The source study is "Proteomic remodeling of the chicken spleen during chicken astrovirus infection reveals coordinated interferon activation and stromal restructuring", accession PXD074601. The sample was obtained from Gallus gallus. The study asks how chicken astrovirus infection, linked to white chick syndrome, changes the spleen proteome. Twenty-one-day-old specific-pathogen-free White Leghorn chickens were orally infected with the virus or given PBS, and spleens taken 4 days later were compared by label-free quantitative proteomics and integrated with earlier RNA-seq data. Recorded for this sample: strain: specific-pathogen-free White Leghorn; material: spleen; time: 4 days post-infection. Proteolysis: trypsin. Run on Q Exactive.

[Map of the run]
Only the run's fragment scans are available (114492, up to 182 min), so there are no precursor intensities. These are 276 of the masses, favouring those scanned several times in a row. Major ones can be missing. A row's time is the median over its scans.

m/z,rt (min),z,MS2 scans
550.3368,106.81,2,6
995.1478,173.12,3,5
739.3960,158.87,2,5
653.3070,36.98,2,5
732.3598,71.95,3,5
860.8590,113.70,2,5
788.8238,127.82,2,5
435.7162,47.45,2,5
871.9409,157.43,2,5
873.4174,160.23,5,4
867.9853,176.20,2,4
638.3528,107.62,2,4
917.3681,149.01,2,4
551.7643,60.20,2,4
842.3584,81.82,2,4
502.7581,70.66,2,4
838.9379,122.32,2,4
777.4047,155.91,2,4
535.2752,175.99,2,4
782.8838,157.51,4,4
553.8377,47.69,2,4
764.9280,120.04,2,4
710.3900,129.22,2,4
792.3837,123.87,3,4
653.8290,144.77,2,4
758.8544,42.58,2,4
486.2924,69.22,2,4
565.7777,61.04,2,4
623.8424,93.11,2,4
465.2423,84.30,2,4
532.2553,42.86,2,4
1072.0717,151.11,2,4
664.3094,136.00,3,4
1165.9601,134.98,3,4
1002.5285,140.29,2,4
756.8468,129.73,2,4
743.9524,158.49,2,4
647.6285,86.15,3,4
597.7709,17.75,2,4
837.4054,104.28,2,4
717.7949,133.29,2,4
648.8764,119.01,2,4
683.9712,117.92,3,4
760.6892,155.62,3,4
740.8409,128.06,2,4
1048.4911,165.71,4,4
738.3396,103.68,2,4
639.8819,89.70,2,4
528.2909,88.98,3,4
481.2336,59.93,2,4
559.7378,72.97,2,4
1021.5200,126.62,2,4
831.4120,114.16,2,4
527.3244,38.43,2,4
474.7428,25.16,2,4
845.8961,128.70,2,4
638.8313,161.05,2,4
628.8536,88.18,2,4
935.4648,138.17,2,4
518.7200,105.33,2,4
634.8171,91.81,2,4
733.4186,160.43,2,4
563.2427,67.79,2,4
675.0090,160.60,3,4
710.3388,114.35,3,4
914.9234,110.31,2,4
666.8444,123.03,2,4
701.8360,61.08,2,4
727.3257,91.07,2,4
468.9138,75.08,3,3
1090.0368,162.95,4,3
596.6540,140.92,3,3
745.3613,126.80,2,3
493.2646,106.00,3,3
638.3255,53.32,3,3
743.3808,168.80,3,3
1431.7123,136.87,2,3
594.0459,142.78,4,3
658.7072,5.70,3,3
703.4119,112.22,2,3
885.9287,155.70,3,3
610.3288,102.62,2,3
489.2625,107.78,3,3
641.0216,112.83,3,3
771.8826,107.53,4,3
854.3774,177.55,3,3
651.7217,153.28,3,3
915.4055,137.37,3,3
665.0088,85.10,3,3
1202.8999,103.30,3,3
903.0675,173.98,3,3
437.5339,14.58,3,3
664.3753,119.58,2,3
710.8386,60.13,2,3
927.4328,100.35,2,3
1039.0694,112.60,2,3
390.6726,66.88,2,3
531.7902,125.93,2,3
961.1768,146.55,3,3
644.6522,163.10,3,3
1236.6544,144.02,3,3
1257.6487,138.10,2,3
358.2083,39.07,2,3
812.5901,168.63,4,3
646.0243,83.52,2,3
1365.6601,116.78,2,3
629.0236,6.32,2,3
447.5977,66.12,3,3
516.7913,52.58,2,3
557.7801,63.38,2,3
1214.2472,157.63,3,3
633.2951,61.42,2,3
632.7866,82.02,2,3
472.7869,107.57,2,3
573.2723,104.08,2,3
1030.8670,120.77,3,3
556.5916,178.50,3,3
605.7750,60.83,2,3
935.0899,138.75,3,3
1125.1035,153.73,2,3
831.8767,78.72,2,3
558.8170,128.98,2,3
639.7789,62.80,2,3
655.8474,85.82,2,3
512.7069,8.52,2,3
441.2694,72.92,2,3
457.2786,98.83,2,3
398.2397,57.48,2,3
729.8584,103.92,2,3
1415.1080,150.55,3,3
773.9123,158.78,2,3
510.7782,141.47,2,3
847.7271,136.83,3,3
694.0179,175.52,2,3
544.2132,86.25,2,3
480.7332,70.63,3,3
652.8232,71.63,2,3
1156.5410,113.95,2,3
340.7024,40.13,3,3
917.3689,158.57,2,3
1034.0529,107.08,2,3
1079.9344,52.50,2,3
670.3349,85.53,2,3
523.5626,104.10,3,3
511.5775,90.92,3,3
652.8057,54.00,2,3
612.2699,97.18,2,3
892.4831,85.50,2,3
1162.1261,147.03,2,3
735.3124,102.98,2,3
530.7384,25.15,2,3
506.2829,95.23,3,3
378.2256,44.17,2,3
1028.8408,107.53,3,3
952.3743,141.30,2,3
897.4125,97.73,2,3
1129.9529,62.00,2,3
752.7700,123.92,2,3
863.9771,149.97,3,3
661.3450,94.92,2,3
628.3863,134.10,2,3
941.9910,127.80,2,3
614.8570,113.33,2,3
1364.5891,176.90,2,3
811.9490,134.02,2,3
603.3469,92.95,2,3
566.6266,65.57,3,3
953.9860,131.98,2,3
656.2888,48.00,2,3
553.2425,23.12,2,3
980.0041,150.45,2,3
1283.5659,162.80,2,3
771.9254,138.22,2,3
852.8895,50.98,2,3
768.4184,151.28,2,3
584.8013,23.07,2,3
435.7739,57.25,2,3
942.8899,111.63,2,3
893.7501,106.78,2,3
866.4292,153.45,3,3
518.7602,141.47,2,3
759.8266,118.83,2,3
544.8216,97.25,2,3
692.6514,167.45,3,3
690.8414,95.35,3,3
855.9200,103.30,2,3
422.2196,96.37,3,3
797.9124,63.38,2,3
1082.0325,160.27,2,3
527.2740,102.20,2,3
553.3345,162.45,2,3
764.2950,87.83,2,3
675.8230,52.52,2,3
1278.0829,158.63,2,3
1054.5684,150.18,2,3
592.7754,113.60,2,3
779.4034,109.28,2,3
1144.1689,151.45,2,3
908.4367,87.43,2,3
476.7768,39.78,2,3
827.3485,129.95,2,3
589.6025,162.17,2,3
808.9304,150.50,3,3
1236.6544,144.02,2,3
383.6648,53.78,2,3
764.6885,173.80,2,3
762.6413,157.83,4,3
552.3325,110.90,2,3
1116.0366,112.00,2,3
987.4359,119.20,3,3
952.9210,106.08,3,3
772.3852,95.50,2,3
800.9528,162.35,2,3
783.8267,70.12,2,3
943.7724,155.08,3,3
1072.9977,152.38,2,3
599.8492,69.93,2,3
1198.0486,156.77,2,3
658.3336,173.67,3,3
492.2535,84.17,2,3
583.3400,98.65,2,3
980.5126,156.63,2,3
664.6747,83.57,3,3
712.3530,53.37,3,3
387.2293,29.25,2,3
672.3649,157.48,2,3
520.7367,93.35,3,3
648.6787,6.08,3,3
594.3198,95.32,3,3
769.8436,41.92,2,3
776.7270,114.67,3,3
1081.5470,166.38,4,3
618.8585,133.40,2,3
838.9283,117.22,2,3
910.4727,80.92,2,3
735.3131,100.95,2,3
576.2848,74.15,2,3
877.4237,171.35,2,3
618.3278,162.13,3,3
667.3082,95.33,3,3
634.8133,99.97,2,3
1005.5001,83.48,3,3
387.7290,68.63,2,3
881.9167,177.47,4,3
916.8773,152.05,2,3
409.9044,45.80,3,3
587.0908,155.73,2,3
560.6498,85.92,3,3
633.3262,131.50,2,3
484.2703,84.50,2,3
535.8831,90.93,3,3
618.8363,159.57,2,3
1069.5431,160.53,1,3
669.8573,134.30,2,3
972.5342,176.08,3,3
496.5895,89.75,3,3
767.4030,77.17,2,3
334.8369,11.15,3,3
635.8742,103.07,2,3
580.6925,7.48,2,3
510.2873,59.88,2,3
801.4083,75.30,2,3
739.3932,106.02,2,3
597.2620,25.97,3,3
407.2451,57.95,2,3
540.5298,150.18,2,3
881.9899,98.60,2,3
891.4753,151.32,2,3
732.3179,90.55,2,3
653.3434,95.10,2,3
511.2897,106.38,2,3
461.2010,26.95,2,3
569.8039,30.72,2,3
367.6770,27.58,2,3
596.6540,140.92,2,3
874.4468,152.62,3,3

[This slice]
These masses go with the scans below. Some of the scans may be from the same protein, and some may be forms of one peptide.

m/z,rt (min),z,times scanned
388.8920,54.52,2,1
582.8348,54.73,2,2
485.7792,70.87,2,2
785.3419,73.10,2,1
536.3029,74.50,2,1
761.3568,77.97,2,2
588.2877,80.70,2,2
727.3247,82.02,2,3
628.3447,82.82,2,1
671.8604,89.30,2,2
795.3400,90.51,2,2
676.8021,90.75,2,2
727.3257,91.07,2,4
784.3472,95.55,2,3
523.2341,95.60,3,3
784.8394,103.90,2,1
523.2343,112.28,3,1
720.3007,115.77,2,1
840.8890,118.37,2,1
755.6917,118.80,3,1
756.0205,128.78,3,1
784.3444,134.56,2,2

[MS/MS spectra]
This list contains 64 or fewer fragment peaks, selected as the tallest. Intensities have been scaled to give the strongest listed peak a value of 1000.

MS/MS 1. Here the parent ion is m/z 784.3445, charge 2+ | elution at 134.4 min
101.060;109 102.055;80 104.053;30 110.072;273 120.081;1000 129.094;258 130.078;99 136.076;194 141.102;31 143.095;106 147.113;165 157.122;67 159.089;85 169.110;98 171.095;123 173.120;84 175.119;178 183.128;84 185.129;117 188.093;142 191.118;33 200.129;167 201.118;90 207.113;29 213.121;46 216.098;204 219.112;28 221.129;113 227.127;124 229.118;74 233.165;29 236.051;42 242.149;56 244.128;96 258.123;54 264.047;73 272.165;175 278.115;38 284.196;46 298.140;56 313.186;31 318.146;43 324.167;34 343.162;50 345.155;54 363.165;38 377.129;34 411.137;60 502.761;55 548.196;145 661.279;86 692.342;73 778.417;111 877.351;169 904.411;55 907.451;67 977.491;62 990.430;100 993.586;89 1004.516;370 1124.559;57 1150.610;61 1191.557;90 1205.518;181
Interpreted peaks:
mz,ion
147.11,y1
411.14,y3
548.20,y4
661.28,y5
877.35,y7
990.43,y8
1205.52,y10
216.10,b2
363.17,b3
244.13,y2-H2O
345.16,b3-H2O
102.06,imm(E)
110.07,imm(H)
120.08,imm(F)
Hits:
#1 NTFSQLSELHC[+45.9877]DK (confidence 99%)

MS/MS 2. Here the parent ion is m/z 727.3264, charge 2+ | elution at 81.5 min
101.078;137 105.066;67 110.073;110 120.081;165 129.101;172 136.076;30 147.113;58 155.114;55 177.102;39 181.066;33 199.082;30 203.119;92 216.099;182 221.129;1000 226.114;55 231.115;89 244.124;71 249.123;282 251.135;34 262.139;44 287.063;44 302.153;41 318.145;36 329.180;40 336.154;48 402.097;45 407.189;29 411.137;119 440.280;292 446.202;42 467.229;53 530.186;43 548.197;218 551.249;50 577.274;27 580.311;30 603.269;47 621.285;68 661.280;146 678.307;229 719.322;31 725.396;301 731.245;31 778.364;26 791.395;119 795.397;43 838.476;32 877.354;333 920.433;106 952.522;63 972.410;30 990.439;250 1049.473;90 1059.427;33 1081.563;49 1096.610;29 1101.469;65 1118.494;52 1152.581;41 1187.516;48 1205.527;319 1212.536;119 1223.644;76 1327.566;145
Compared with scan 1, this peptide measures about 114.04 Da lighter. Shared peaks include scan 1's y1, y3, y4, y5, y7, y8 and y10. Moved by the same mass: that scan's b3 to 249.12 (b2 here).
Interpreted peaks:
mz,ion
147.11,y1
262.14,y2
411.14,y3
548.20,y4
661.28,y5
877.35,y7
990.44,y8
1118.49,y9
1205.53,y10
603.27,y10++
249.12,b2
336.15,b3
129.10,y1-H2O
530.19,y4-H2O
1101.47,y9-NH3
1187.52,y10-H2O
231.12,b2-H2O
318.15,b3-H2O
446.20,b4-H2O
221.13,a2
216.10,int SQ
287.06,int HC[+45.9877]
329.18,int SQL
467.23,int SELH
110.07,imm(H)
120.08,imm(F)
Hits:
#1 TFSQLSELHC[+45.9877]DK (confidence 99%)

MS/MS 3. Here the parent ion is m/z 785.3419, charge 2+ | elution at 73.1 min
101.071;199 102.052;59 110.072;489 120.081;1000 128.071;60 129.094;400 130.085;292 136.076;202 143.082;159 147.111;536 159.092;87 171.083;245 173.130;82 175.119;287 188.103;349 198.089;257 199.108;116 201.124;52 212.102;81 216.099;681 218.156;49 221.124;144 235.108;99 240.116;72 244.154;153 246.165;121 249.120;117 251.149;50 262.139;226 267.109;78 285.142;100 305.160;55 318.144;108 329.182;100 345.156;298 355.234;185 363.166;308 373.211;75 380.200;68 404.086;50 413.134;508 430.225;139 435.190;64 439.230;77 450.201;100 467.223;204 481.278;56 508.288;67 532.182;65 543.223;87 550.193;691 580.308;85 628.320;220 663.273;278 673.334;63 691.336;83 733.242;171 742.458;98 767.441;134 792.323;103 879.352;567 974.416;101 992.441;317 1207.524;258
Against scan 1, the neutral mass is about 1.99 Da heavier. Recurring here: that scan's b2, b3 and y1. Shifted by that mass: that scan's y3 to 413.13, y4 to 550.19, y5 to 663.27, y7 to 879.35, y8 to 992.44.
Interpreted peaks:
mz,ion
147.11,y1
262.14,y2
413.13,y3
550.19,y4
663.27,y5
792.32,y6
879.35,y7
992.44,y8
1207.52,y10
216.10,b2
363.17,b3
450.20,b4
691.34,b6
130.09,y1-NH3
532.18,y4-H2O
974.42,y8-H2O
198.09,b2-H2O
345.16,b3-H2O
673.33,b6-H2O
188.10,a2
173.13,int LS-CO
201.12,int LS
235.11,int FS
251.15,int LH
329.18,int SQL
404.09,int HC[+47.9847]D
467.22,int SELH
101.07,imm(Q)
110.07,imm(H)
120.08,imm(F)
Hits:
#1 NTFSQLSELHC[+47.9847]DK (confidence 90%)

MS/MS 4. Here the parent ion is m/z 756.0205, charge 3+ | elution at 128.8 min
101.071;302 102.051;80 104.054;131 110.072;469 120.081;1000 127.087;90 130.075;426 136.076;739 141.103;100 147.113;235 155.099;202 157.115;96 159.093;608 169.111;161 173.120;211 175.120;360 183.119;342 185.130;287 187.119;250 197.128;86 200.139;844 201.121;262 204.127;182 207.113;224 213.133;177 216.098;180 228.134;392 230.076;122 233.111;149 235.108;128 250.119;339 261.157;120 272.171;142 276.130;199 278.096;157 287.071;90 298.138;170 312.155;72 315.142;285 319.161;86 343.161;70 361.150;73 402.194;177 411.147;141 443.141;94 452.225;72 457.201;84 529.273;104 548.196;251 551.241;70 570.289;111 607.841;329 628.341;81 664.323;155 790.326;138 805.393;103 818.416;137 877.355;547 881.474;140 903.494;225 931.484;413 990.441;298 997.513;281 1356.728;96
Against scan 1, this peptide measures about 698.37 Da heavier. The peaks in common include that scan's y1, y4, y7 and y8.
Interpreted peaks:
mz,ion
147.11,y1
548.20,y4
790.33,y6
877.36,y7
990.44,y8
228.13,b2
343.16,b3
457.20,b4
570.29,b5
551.24,y9-NH3++
200.14,a2
101.07,imm(Q)
110.07,imm(H)
120.08,imm(F)
Hits:
#1 NLDNIKN[+0.9840]TFSQLSELHC[+45.9877]DK (confidence 75%)
#2 NLDNIKNTFSQ[+0.9840]LSELHC[+45.9877]DK (confidence 10%)
#3 another sequence or form (confidence 15%)

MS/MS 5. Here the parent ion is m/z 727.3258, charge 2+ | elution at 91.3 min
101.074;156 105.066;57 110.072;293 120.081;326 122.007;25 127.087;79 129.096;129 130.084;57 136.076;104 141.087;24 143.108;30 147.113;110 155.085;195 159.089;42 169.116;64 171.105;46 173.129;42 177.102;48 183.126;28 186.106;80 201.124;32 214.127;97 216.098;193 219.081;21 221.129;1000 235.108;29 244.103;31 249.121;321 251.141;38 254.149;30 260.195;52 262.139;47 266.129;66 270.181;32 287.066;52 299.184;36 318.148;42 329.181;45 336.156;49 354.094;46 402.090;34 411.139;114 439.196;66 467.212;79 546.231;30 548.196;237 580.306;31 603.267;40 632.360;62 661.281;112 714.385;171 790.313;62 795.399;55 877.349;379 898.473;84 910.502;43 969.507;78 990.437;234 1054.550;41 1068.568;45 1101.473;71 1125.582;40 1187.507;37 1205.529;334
Same precursor as scan 2, but 10 min later. Recurring here: that scan's y2, y3, y4, y5, y7, y8, y10 and y10++.
Interpreted peaks:
mz,ion
147.11,y1
262.14,y2
411.14,y3
548.20,y4
661.28,y5
790.31,y6
877.35,y7
990.44,y8
1205.53,y10
603.27,y10++
249.12,b2
336.16,b3
130.08,y1-NH3
1101.47,y9-NH3
1187.51,y10-H2O
318.15,b3-H2O
221.13,a2
173.13,int LS-CO
201.12,int LS
216.10,int SQ
235.11,int FS
329.18,int SQL
402.09,int HC[+45.9877]D
110.07,imm(H)
120.08,imm(F)
Hits:
#1 TFSQLSELHC[+45.9877]DK (confidence 99%)

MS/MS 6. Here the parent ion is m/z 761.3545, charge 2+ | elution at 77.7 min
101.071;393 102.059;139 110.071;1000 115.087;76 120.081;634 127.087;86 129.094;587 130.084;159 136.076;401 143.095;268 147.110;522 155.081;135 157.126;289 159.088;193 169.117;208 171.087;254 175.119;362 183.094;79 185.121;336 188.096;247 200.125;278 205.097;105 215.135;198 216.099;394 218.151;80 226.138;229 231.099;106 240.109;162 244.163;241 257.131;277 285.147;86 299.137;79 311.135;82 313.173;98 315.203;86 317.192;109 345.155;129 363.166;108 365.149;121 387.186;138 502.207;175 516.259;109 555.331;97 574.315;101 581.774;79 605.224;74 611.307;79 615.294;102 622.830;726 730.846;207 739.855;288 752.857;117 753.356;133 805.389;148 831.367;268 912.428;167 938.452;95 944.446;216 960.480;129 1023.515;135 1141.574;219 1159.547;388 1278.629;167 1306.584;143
Against scan 1, this peptide measures about 45.98 Da lighter. The peaks in common include that scan's b2 and b3. Moved by the same mass: that scan's y3 to 365.15, y4 to 502.21, y5 to 615.29, y7 to 831.37, y8 to 944.45.
Interpreted peaks:
mz,ion
365.15,y3
502.21,y4
615.29,y5
831.37,y7
944.45,y8
1159.55,y10
216.10,b2
363.17,b3
130.08,y1-NH3
345.16,b3-H2O
101.07,imm(Q)
110.07,imm(H)
120.08,imm(F)
Hits:
#1 NTFSQLSELHCDK (confidence 99%)

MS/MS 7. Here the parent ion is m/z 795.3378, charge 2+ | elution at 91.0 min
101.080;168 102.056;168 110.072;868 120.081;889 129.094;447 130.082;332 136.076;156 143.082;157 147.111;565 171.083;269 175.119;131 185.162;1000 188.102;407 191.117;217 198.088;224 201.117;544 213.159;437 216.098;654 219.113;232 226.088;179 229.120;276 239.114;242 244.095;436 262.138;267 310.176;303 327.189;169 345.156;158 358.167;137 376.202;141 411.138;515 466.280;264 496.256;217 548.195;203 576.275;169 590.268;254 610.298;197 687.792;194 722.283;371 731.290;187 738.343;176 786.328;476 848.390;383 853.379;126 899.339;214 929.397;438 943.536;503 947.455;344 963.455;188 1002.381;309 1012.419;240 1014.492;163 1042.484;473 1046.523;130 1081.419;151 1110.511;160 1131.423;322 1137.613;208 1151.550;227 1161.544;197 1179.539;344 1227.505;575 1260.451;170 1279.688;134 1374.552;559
Compared with scan 1, the neutral mass is about 21.99 Da heavier. The peaks in common include scan 1's b2, y1, y3 and y4. Shifted by that mass: that scan's y7 to 899.34, y8 to 1012.42, y10 to 1227.51.
Interpreted peaks:
mz,ion
147.11,y1
262.14,y2
411.14,y3
548.20,y4
899.34,y7
1012.42,y8
1227.51,y10
1374.55,y11
687.79,y11++
216.10,b2
929.40,b8
1042.48,b9
1179.54,b10
590.27,b10++
722.28,b12++
198.09,b2-H2O
345.16,b3-H2O
1161.54,b10-H2O
188.10,a2
1014.49,a9
1151.55,a10
786.33,prec-H2O++
110.07,imm(H)
120.08,imm(F)
Hits:
#1 NTFSQLSELHC[+45.9877]DK plus a sodium ion in place of a proton (+21.982 Da), site not determined (confidence 90%)

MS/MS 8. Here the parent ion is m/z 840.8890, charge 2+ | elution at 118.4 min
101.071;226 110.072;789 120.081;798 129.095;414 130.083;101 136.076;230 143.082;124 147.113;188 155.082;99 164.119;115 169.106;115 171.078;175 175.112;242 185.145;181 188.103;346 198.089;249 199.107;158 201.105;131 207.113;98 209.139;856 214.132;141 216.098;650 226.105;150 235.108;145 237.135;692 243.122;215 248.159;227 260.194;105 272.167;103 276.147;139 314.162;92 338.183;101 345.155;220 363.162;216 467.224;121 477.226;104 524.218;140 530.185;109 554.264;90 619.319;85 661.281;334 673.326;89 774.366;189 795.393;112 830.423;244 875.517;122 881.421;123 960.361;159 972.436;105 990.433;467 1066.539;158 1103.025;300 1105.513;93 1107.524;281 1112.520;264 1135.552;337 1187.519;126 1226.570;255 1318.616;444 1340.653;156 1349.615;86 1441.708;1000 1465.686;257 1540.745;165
Against scan 1, this peptide measures about 113.09 Da heavier. Shared peaks include scan 1's b2 and b3. Moved by the same mass: that scan's y3 to 524.22 (y4 here), y4 to 661.28 (y5 here), y5 to 774.37 (y6 here), y7 to 990.43 (y8 here), y10 to 1318.62 (y11 here).
Interpreted peaks:
mz,ion
260.19,y2
524.22,y4
661.28,y5
774.37,y6
990.43,y8
1318.62,y11
1465.69,y12
216.10,b2
363.16,b3
972.44,y8-H2O
198.09,b2-H2O
345.16,b3-H2O
673.33,b6-H2O
188.10,a2
467.22,int SELH
530.19,int HC[+45.9877]DK
101.07,imm(Q)
110.07,imm(H)
120.08,imm(F)
Hits:
#1 NTFSQLSELHC[+45.9877]DKL (confidence 99%)

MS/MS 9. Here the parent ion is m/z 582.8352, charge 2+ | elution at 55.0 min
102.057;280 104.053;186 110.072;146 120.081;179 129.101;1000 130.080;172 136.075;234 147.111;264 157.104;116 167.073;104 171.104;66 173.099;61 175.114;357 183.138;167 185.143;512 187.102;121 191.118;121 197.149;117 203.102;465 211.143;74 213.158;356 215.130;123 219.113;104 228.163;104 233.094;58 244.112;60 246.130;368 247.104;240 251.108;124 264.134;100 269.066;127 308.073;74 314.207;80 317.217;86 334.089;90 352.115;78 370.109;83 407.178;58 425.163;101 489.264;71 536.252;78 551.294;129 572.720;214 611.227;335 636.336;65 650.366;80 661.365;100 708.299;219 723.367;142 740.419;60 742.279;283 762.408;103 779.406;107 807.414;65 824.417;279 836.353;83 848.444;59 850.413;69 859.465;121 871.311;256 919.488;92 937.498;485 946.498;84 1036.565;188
Interpreted peaks:
mz,ion
147.11,y1
317.22,y3
489.26,y5
636.34,y6
723.37,y7
824.42,y8
937.50,y9
1036.57,y10
848.44,b8
919.49,b9
129.10,y1-H2O
211.14,b2-NH3
120.08,imm(F)
Hits:
#1 KVLTSFGDAVK (confidence 99%)

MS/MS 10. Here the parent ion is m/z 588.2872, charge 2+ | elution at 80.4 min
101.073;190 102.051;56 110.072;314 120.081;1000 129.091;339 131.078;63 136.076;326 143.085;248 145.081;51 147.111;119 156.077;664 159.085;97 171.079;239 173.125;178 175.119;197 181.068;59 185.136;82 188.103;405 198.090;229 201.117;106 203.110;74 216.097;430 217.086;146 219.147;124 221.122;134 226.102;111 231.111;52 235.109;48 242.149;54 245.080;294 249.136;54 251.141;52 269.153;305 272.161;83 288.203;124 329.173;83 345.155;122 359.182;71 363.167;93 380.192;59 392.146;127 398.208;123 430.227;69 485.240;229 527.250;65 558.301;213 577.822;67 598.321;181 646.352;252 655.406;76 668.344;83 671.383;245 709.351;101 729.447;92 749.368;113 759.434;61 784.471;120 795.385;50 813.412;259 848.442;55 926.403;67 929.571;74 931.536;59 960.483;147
Against scan 6, the neutral mass is about 346.13 Da lighter. Shared peaks include that scan's b2 and b3. Moved by the same mass: scan 6's y4 to 156.08 (y1 here), y7 to 485.24 (y4 here), y8 to 598.32 (y5 here), y10 to 813.41 (y7 here).
Interpreted peaks:
mz,ion
156.08,y1
398.21,y3
485.24,y4
598.32,y5
813.41,y7
960.48,y8
216.10,b2
363.17,b3
380.19,y3-H2O
709.35,y6-NH3
198.09,b2-H2O
345.16,b3-H2O
188.10,a2
235.11,int FS
242.15,int QL
101.07,imm(Q)
110.07,imm(H)
120.08,imm(F)
Hits:
#1 NTFSQLSELH (confidence 99%)

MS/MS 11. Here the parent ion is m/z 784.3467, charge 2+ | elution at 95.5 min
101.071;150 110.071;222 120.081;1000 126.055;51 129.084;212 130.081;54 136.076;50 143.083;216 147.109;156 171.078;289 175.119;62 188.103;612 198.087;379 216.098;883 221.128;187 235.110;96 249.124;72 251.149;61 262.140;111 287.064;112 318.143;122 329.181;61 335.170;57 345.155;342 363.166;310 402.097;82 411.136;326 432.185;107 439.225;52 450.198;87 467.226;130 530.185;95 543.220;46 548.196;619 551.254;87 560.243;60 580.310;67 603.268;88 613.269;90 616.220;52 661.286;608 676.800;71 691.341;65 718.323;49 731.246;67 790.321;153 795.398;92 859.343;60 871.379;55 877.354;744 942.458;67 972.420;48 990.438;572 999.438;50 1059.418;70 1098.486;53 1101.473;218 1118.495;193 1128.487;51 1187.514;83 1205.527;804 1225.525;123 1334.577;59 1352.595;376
Same precursor as scan 1, but 39 min earlier. The peaks in common include that scan's b2, b3, y3, y4, y7, y8 and y10.
Interpreted peaks:
mz,ion
262.14,y2
411.14,y3
548.20,y4
790.32,y6
877.35,y7
990.44,y8
1118.50,y9
1205.53,y10
603.27,y10++
1352.60,y11
676.80,y11++
216.10,b2
363.17,b3
450.20,b4
691.34,b6
530.19,y4-H2O
859.34,y7-H2O
972.42,y8-H2O
1101.47,y9-NH3
1187.51,y10-H2O
1334.58,y11-H2O
718.32,y12-H2O++
198.09,b2-H2O
345.16,b3-H2O
432.19,b4-H2O
560.24,b5-H2O
188.10,a2
335.17,a3
221.13,int TF-CO
249.12,int TF
251.15,int LH
287.06,int HC[+45.9877]
329.18,int SQL
467.23,int SELH
101.07,imm(Q)
110.07,imm(H)
120.08,imm(F)
Hits:
#1 NTFSQLSELHC[+45.9877]DK (confidence 99%)

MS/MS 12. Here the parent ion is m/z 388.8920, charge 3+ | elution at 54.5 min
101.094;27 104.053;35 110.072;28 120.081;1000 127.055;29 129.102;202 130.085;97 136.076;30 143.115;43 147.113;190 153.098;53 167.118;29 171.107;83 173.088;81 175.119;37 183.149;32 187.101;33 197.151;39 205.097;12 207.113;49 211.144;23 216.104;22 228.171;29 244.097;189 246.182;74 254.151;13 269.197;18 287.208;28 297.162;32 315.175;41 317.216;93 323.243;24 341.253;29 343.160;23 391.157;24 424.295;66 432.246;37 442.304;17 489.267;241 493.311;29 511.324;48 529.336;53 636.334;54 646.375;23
Same neutral mass as scan 9, at another charge and at about the same time. The peaks in common include that scan's y1, y3, y5 and y6.
Interpreted peaks:
mz,ion
147.11,y1
246.18,y2
317.22,y3
432.25,y4
489.27,y5
636.33,y6
228.17,b2
341.25,b3
442.30,b4
529.34,b5
129.10,y1-H2O
130.09,y1-NH3
211.14,b2-NH3
323.24,b3-H2O
424.30,b4-H2O
511.32,b5-H2O
205.10,int FG
343.16,int GDAV
120.08,imm(F)
Hits:
#1 KVLTSFGDAVK (confidence 99%)

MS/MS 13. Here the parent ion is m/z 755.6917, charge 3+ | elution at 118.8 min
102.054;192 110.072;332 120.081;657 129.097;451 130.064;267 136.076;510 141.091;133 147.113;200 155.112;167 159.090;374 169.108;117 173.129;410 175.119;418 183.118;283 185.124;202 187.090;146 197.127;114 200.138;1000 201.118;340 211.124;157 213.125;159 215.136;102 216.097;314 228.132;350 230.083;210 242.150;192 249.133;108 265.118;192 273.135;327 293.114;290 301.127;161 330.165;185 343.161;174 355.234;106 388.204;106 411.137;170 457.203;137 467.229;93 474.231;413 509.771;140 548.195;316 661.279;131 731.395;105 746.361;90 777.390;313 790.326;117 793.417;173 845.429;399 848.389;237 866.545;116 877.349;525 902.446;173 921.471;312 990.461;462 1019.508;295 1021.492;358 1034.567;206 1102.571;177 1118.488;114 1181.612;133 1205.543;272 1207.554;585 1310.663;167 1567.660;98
Relative to scan 11, the neutral mass is about 697.37 Da heavier. Recurring here: that scan's y3, y4, y6, y7, y9 and y10.
Interpreted peaks:
mz,ion
147.11,y1
411.14,y3
548.20,y4
661.28,y5
790.33,y6
877.35,y7
1118.49,y9
1205.54,y10
1567.66,y13
848.39,y14++
228.13,b2
343.16,b3
457.20,b4
200.14,a2
330.17,int LSE
102.05,imm(E)
110.07,imm(H)
120.08,imm(F)
Hits:
#1 NLDNIKNTFSQLSELHC[+45.9877]DK (confidence 99%)

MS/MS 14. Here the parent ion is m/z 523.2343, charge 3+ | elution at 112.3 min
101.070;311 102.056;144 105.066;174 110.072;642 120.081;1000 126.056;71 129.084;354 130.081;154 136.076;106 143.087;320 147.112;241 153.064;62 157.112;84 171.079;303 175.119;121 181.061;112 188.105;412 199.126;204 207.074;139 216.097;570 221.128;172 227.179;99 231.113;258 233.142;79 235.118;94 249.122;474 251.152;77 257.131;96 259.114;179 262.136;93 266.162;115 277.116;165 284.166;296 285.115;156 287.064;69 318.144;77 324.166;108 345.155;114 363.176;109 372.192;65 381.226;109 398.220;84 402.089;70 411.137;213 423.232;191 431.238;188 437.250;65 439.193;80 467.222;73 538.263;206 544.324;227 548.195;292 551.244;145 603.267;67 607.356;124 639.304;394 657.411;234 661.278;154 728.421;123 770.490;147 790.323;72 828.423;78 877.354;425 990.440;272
The same neutral mass as scan 11, in a different charge state, but 17 min later. Recurring here: that scan's b2, y2, y3, y4, y6, y7, y8 and y10++.
Interpreted peaks:
mz,ion
147.11,y1
262.14,y2
411.14,y3
548.20,y4
661.28,y5
790.32,y6
877.35,y7
990.44,y8
603.27,y10++
216.10,b2
551.24,y9-NH3++
345.16,b3-H2O
188.11,a2
402.09,int HC[+45.9877]D
467.22,int SELH
101.07,imm(Q)
102.06,imm(E)
110.07,imm(H)
120.08,imm(F)
Hits:
#1 NTFSQLSELHC[+45.9877]DK (confidence 99%)

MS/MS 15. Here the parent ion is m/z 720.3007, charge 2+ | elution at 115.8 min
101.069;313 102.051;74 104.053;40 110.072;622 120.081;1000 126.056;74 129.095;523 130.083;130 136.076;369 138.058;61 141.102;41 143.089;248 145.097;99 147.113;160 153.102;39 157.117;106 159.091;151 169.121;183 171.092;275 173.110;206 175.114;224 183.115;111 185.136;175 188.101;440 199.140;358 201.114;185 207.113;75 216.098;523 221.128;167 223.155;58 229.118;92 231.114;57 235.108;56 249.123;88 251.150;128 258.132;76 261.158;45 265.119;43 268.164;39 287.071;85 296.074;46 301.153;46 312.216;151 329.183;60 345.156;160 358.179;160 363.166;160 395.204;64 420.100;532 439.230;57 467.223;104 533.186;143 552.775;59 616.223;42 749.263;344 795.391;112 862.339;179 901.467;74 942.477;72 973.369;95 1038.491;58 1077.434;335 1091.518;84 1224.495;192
Compared with scan 6, this peptide measures about 82.11 Da lighter. Shared peaks include scan 6's b2 and b3. Shifted by that mass: scan 6's y4 to 420.10 (y3 here), y5 to 533.19 (y4 here), y7 to 749.26 (y6 here), y8 to 862.34 (y7 here), y10 to 1077.43 (y9 here).
Interpreted peaks:
mz,ion
420.10,y3
533.19,y4
749.26,y6
862.34,y7
1077.43,y9
1224.50,y10
216.10,b2
363.17,b3
973.37,y8-NH3
345.16,b3-H2O
188.10,a2
207.11,int FS-CO
221.13,int TF-CO
223.16,int LH-CO
231.11,int TF-H2O
235.11,int FS
249.12,int TF
251.15,int LH
329.18,int SQL
467.22,int SELH
101.07,imm(Q)
110.07,imm(H)
120.08,imm(F)
Hits:
#1 NTFSQLSELHC[+45.9877]D (confidence 99%)

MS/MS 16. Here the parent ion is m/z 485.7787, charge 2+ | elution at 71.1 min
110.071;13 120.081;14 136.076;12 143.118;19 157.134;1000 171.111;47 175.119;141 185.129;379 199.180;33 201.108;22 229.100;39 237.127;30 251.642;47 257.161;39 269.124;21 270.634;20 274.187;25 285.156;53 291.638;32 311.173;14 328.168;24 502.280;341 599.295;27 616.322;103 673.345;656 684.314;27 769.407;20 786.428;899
Interpreted peaks:
mz,ion
175.12,y1
274.19,y2
502.28,y4
251.64,y4++
616.32,y5
673.35,y6
786.43,y7
185.13,b2
257.16,y2-NH3
599.30,y5-NH3
769.41,y7-NH3
157.13,a2
143.12,int IG-CO
171.11,int IG
229.10,int PM
269.12,int GNP
285.16,int IGN
328.17,int PMV
Hits:
#1 AIIGNPMVR (confidence 50%)
#2 AILGNPMVR (confidence 50%)

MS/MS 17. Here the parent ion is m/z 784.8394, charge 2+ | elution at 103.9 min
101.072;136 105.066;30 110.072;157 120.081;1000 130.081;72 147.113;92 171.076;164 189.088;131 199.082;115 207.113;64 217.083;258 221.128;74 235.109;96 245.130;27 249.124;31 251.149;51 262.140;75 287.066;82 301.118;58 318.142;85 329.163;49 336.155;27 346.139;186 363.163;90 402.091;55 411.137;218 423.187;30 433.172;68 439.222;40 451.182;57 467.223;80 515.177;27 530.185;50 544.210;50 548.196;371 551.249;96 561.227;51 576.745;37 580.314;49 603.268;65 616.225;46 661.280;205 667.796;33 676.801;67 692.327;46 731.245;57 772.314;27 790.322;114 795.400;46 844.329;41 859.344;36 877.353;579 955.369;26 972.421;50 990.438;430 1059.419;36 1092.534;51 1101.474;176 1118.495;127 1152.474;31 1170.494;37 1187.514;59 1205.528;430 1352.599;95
Relative to scan 14, this peptide measures about 0.98 Da heavier. Shared peaks include scan 14's y2, y3, y4, y5, y6, y7, y8 and y10++. Moved by the same mass: that scan's b2 to 217.08.
Interpreted peaks:
mz,ion
147.11,y1
262.14,y2
411.14,y3
548.20,y4
661.28,y5
790.32,y6
877.35,y7
990.44,y8
1118.50,y9
1205.53,y10
603.27,y10++
1352.60,y11
676.80,y11++
217.08,b2
451.18,b4
692.33,b6
530.19,y4-H2O
772.31,y6-H2O
859.34,y7-H2O
972.42,y8-H2O
1101.47,y9-NH3
1187.51,y10-H2O
667.80,y11-H2O++
346.14,b3-H2O
433.17,b4-H2O
561.23,b5-H2O
189.09,a2
336.16,a3
423.19,a4
207.11,int FS-CO
221.13,int TF-CO
235.11,int FS
249.12,int TF
251.15,int LH
287.07,int HC[+45.9877]
363.16,int FSQ
402.09,int HC[+45.9877]D
467.22,int SELH
515.18,int LHC[+45.9877]D
101.07,imm(Q)
110.07,imm(H)
120.08,imm(F)
Hits:
#1 N[+0.9840]TFSQLSELHC[+45.9877]DK (confidence 99%)

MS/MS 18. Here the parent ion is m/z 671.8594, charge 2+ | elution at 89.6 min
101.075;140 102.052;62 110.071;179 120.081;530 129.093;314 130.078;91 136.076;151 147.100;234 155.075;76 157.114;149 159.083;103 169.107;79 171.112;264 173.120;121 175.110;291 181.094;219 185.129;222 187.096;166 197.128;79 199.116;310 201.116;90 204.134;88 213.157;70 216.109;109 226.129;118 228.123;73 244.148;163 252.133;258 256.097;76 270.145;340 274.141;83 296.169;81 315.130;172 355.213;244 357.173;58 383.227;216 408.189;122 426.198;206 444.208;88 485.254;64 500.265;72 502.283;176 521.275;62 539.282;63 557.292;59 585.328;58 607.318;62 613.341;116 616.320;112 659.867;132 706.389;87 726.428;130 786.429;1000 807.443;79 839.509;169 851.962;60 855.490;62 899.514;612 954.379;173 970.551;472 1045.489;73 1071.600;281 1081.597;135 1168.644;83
Interpreted peaks:
mz,ion
502.28,y4
616.32,y5
786.43,y7
899.51,y8
970.55,y9
1071.60,y10
1168.64,y11
444.21,b5
557.29,b6
485.25,y4-NH3
426.20,b5-H2O
539.28,b6-H2O
252.13,int PTA-H2O
270.15,int PTA
383.23,int PTAI
Hits:
#1 SSPTAILGNPMVR (confidence 99%)

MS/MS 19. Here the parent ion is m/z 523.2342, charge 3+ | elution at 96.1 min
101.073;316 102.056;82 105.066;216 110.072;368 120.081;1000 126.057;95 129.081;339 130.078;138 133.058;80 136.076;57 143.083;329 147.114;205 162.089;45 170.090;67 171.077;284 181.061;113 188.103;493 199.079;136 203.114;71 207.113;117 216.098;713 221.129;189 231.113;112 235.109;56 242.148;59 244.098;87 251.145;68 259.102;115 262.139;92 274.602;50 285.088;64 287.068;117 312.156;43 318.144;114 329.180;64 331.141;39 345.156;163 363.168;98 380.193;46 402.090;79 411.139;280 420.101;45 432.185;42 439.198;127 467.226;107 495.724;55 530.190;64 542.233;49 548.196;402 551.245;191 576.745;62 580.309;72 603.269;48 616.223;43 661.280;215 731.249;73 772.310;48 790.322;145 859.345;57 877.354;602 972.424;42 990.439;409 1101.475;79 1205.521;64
The same precursor as scan 14, but 16 min earlier. Shared peaks include scan 14's y2, y3, y4, y5, y6, y7, y8 and y10++.
Interpreted peaks:
mz,ion
147.11,y1
262.14,y2
411.14,y3
548.20,y4
274.60,y4++
661.28,y5
331.14,y5++
790.32,y6
877.35,y7
990.44,y8
495.72,y8++
1205.52,y10
603.27,y10++
216.10,b2
363.17,b3
530.19,y4-H2O
772.31,y6-H2O
859.35,y7-H2O
972.42,y8-H2O
1101.48,y9-NH3
345.16,b3-H2O
432.19,b4-H2O
188.10,a2
207.11,int FS-CO
235.11,int FS
242.15,int QL
329.18,int SQL
380.19,int ELH
402.09,int HC[+45.9877]D
467.23,int SELH
102.06,imm(E)
110.07,imm(H)
120.08,imm(F)
Hits:
#1 NTFSQLSELHC[+45.9877]DK (confidence 99%)

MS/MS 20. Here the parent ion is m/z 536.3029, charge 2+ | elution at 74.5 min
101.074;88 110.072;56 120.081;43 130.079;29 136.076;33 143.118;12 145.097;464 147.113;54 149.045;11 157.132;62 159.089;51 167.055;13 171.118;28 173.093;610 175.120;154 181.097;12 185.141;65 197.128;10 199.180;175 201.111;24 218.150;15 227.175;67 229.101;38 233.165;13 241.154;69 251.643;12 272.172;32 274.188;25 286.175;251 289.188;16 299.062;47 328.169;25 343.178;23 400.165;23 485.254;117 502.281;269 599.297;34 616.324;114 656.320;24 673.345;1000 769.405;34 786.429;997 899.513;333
Interpreted peaks:
mz,ion
175.12,y1
274.19,y2
502.28,y4
616.32,y5
673.35,y6
786.43,y7
899.51,y8
173.09,b2
286.18,b3
485.25,y4-NH3
599.30,y5-NH3
656.32,y6-NH3
769.41,y7-NH3
145.10,a2
199.18,int II-CO
227.18,int II
229.10,int PM
328.17,int PMV
400.17,int GNPM
Hits:
#1 TAIIGNPMVR (confidence 50%)
#2 TAILGNPMVR (confidence 50%)

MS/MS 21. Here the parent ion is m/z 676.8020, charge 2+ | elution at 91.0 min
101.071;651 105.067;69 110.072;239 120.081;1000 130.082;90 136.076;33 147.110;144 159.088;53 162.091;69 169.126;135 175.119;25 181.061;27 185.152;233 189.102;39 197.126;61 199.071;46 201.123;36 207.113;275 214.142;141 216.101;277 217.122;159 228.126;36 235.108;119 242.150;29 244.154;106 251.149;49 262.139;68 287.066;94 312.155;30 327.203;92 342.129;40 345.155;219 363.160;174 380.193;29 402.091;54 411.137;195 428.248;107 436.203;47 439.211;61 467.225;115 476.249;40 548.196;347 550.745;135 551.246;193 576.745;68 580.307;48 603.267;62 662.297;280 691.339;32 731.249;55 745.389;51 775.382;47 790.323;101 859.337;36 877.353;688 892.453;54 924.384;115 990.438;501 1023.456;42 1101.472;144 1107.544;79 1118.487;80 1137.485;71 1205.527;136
Against scan 5, this peptide measures about 101.05 Da lighter. Shared peaks include scan 5's y2, y3, y4, y6, y7, y8, y10 and y10++. Shifted by that mass: scan 5's b3 to 235.11 (b2 here).
Interpreted peaks:
mz,ion
147.11,y1
262.14,y2
411.14,y3
548.20,y4
790.32,y6
877.35,y7
990.44,y8
1118.49,y9
1205.53,y10
603.27,y10++
235.11,b2
363.16,b3
476.25,b4
859.34,y7-H2O
1101.47,y9-NH3
550.75,y9-H2O++
551.25,y9-NH3++
345.16,b3-H2O
207.11,a2
201.12,int LS
242.15,int QL
251.15,int LH
380.19,int ELH
402.09,int HC[+45.9877]D
467.23,int SELH
101.07,imm(Q)
110.07,imm(H)
120.08,imm(F)
Hits:
#1 FSQLSELHC[+45.9877]DK (confidence 99%)

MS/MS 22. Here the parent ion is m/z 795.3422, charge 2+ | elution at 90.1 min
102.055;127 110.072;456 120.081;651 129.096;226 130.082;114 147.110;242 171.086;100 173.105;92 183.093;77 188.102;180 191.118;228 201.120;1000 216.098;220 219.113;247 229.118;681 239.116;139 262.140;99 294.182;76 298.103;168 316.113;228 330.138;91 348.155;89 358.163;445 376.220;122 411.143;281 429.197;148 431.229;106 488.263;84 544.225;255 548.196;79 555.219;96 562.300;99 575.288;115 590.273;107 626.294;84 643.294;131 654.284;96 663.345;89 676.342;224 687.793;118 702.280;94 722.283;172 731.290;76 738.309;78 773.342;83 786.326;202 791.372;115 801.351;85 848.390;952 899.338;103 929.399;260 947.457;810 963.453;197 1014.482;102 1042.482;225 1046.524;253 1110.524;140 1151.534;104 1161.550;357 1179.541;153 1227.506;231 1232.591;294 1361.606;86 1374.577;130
The same precursor as scan 7. Recurring here: that scan's b12++, y1, y2, y4, y7, y10, y11 and y11++.
Interpreted peaks:
mz,ion
147.11,y1
262.14,y2
548.20,y4
899.34,y7
1227.51,y10
1374.58,y11
687.79,y11++
738.31,y12++
216.10,b2
929.40,b8
1042.48,b9
1179.54,b10
590.27,b10++
722.28,b12++
188.10,a2
1014.48,a9
786.33,prec-H2O++
110.07,imm(H)
120.08,imm(F)
Hits:
#1 NTFSQLSELHC[+45.9877]DK with a sodium ion in place of a proton (+21.982 Da) (unlocalised) (confidence 90%)

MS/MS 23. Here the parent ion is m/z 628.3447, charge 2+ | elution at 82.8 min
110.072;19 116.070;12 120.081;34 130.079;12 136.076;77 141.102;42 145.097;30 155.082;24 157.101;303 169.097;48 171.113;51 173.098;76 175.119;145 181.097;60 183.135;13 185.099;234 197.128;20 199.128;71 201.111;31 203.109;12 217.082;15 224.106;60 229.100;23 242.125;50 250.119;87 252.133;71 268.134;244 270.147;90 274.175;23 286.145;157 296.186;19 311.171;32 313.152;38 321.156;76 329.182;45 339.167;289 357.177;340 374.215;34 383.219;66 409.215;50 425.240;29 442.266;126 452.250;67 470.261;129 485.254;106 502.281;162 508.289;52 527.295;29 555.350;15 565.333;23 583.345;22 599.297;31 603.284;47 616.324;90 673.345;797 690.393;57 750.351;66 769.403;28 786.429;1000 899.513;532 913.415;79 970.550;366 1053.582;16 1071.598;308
Compared with scan 18, the neutral mass is about 87.03 Da lighter. Shared peaks include scan 18's y4, y5, y7, y8, y9 and y10. Moved by the same mass: that scan's b5 to 357.18 (b4 here), b6 to 470.26 (b5 here).
Interpreted peaks:
mz,ion
175.12,y1
502.28,y4
616.32,y5
673.35,y6
786.43,y7
899.51,y8
970.55,y9
1071.60,y10
357.18,b4
470.26,b5
583.35,b6
485.25,y4-NH3
599.30,y5-NH3
769.40,y7-NH3
1053.58,y10-H2O
527.30,y10-H2O++
339.17,b4-H2O
452.25,b5-H2O
565.33,b6-H2O
329.18,a4
442.27,a5
555.35,a6
171.11,int LG
229.10,int PM
252.13,int PTA-H2O
270.15,int PTA
Hits:
#1 SPTAILGNPMVR (confidence 99%)

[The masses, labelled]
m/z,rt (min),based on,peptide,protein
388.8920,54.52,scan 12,KVLTSFGDAVK,HBB (or a close relative)
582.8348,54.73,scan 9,KVLTSFGDAVK,HBB (or a close relative)
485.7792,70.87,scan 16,AIIGNPMVR (I or L uncertain),HBB (or a close relative)
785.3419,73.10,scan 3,NTFSQLSELHC[+47.9847]DK,HBB (or a close relative)
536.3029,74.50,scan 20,TAIIGNPMVR (I or L uncertain),HBB (or a close relative)
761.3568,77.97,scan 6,NTFSQLSELHCDK,HBB (or a close relative)
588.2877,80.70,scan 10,NTFSQLSELH,HBB (or a close relative)
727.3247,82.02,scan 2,TFSQLSELHC[+45.9877]DK,HBB (or a close relative)
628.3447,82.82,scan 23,SPTAILGNPMVR,HBB (or a close relative)
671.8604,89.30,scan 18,SSPTAILGNPMVR,HBB (or a close relative)
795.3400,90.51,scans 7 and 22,"NTFSQLSELHC[+45.9877]DK plus a sodium ion in place of a proton (+21.982 Da), site not determined",HBB (or a close relative)
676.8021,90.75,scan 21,FSQLSELHC[+45.9877]DK,HBB (or a close relative)
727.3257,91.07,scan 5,TFSQLSELHC[+45.9877]DK,HBB (or a close relative)
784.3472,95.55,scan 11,NTFSQLSELHC[+45.9877]DK,HBB (or a close relative)
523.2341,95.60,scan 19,NTFSQLSELHC[+45.9877]DK,HBB (or a close relative)
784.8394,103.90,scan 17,N[+0.9840]TFSQLSELHC[+45.9877]DK,HBB (or a close relative)
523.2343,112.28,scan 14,NTFSQLSELHC[+45.9877]DK,HBB (or a close relative)
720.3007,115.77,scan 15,NTFSQLSELHC[+45.9877]D,HBB (or a close relative)
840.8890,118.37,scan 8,NTFSQLSELHC[+45.9877]DKL,HBB (or a close relative)
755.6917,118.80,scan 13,NLDNIKNTFSQLSELHC[+45.9877]DK,HBB (or a close relative)
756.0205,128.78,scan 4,NLDNIKN[+0.9840]TFSQLSELHC[+45.9877]DK (uncertain),HBB (or a close relative)
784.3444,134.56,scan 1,NTFSQLSELHC[+45.9877]DK,HBB (or a close relative)

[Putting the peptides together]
- Scans 1, 2, 3, 4, 5, 6, 7, 8, 9, 10, 11, 12, 13, 14, 15, 16, 17, 18, 19, 20, 21, 22 and 23: 12 peptides of Hemoglobin subunit beta (HBB, P02112). These scans cover residues 50-62 and 67-97 of its 147 residues.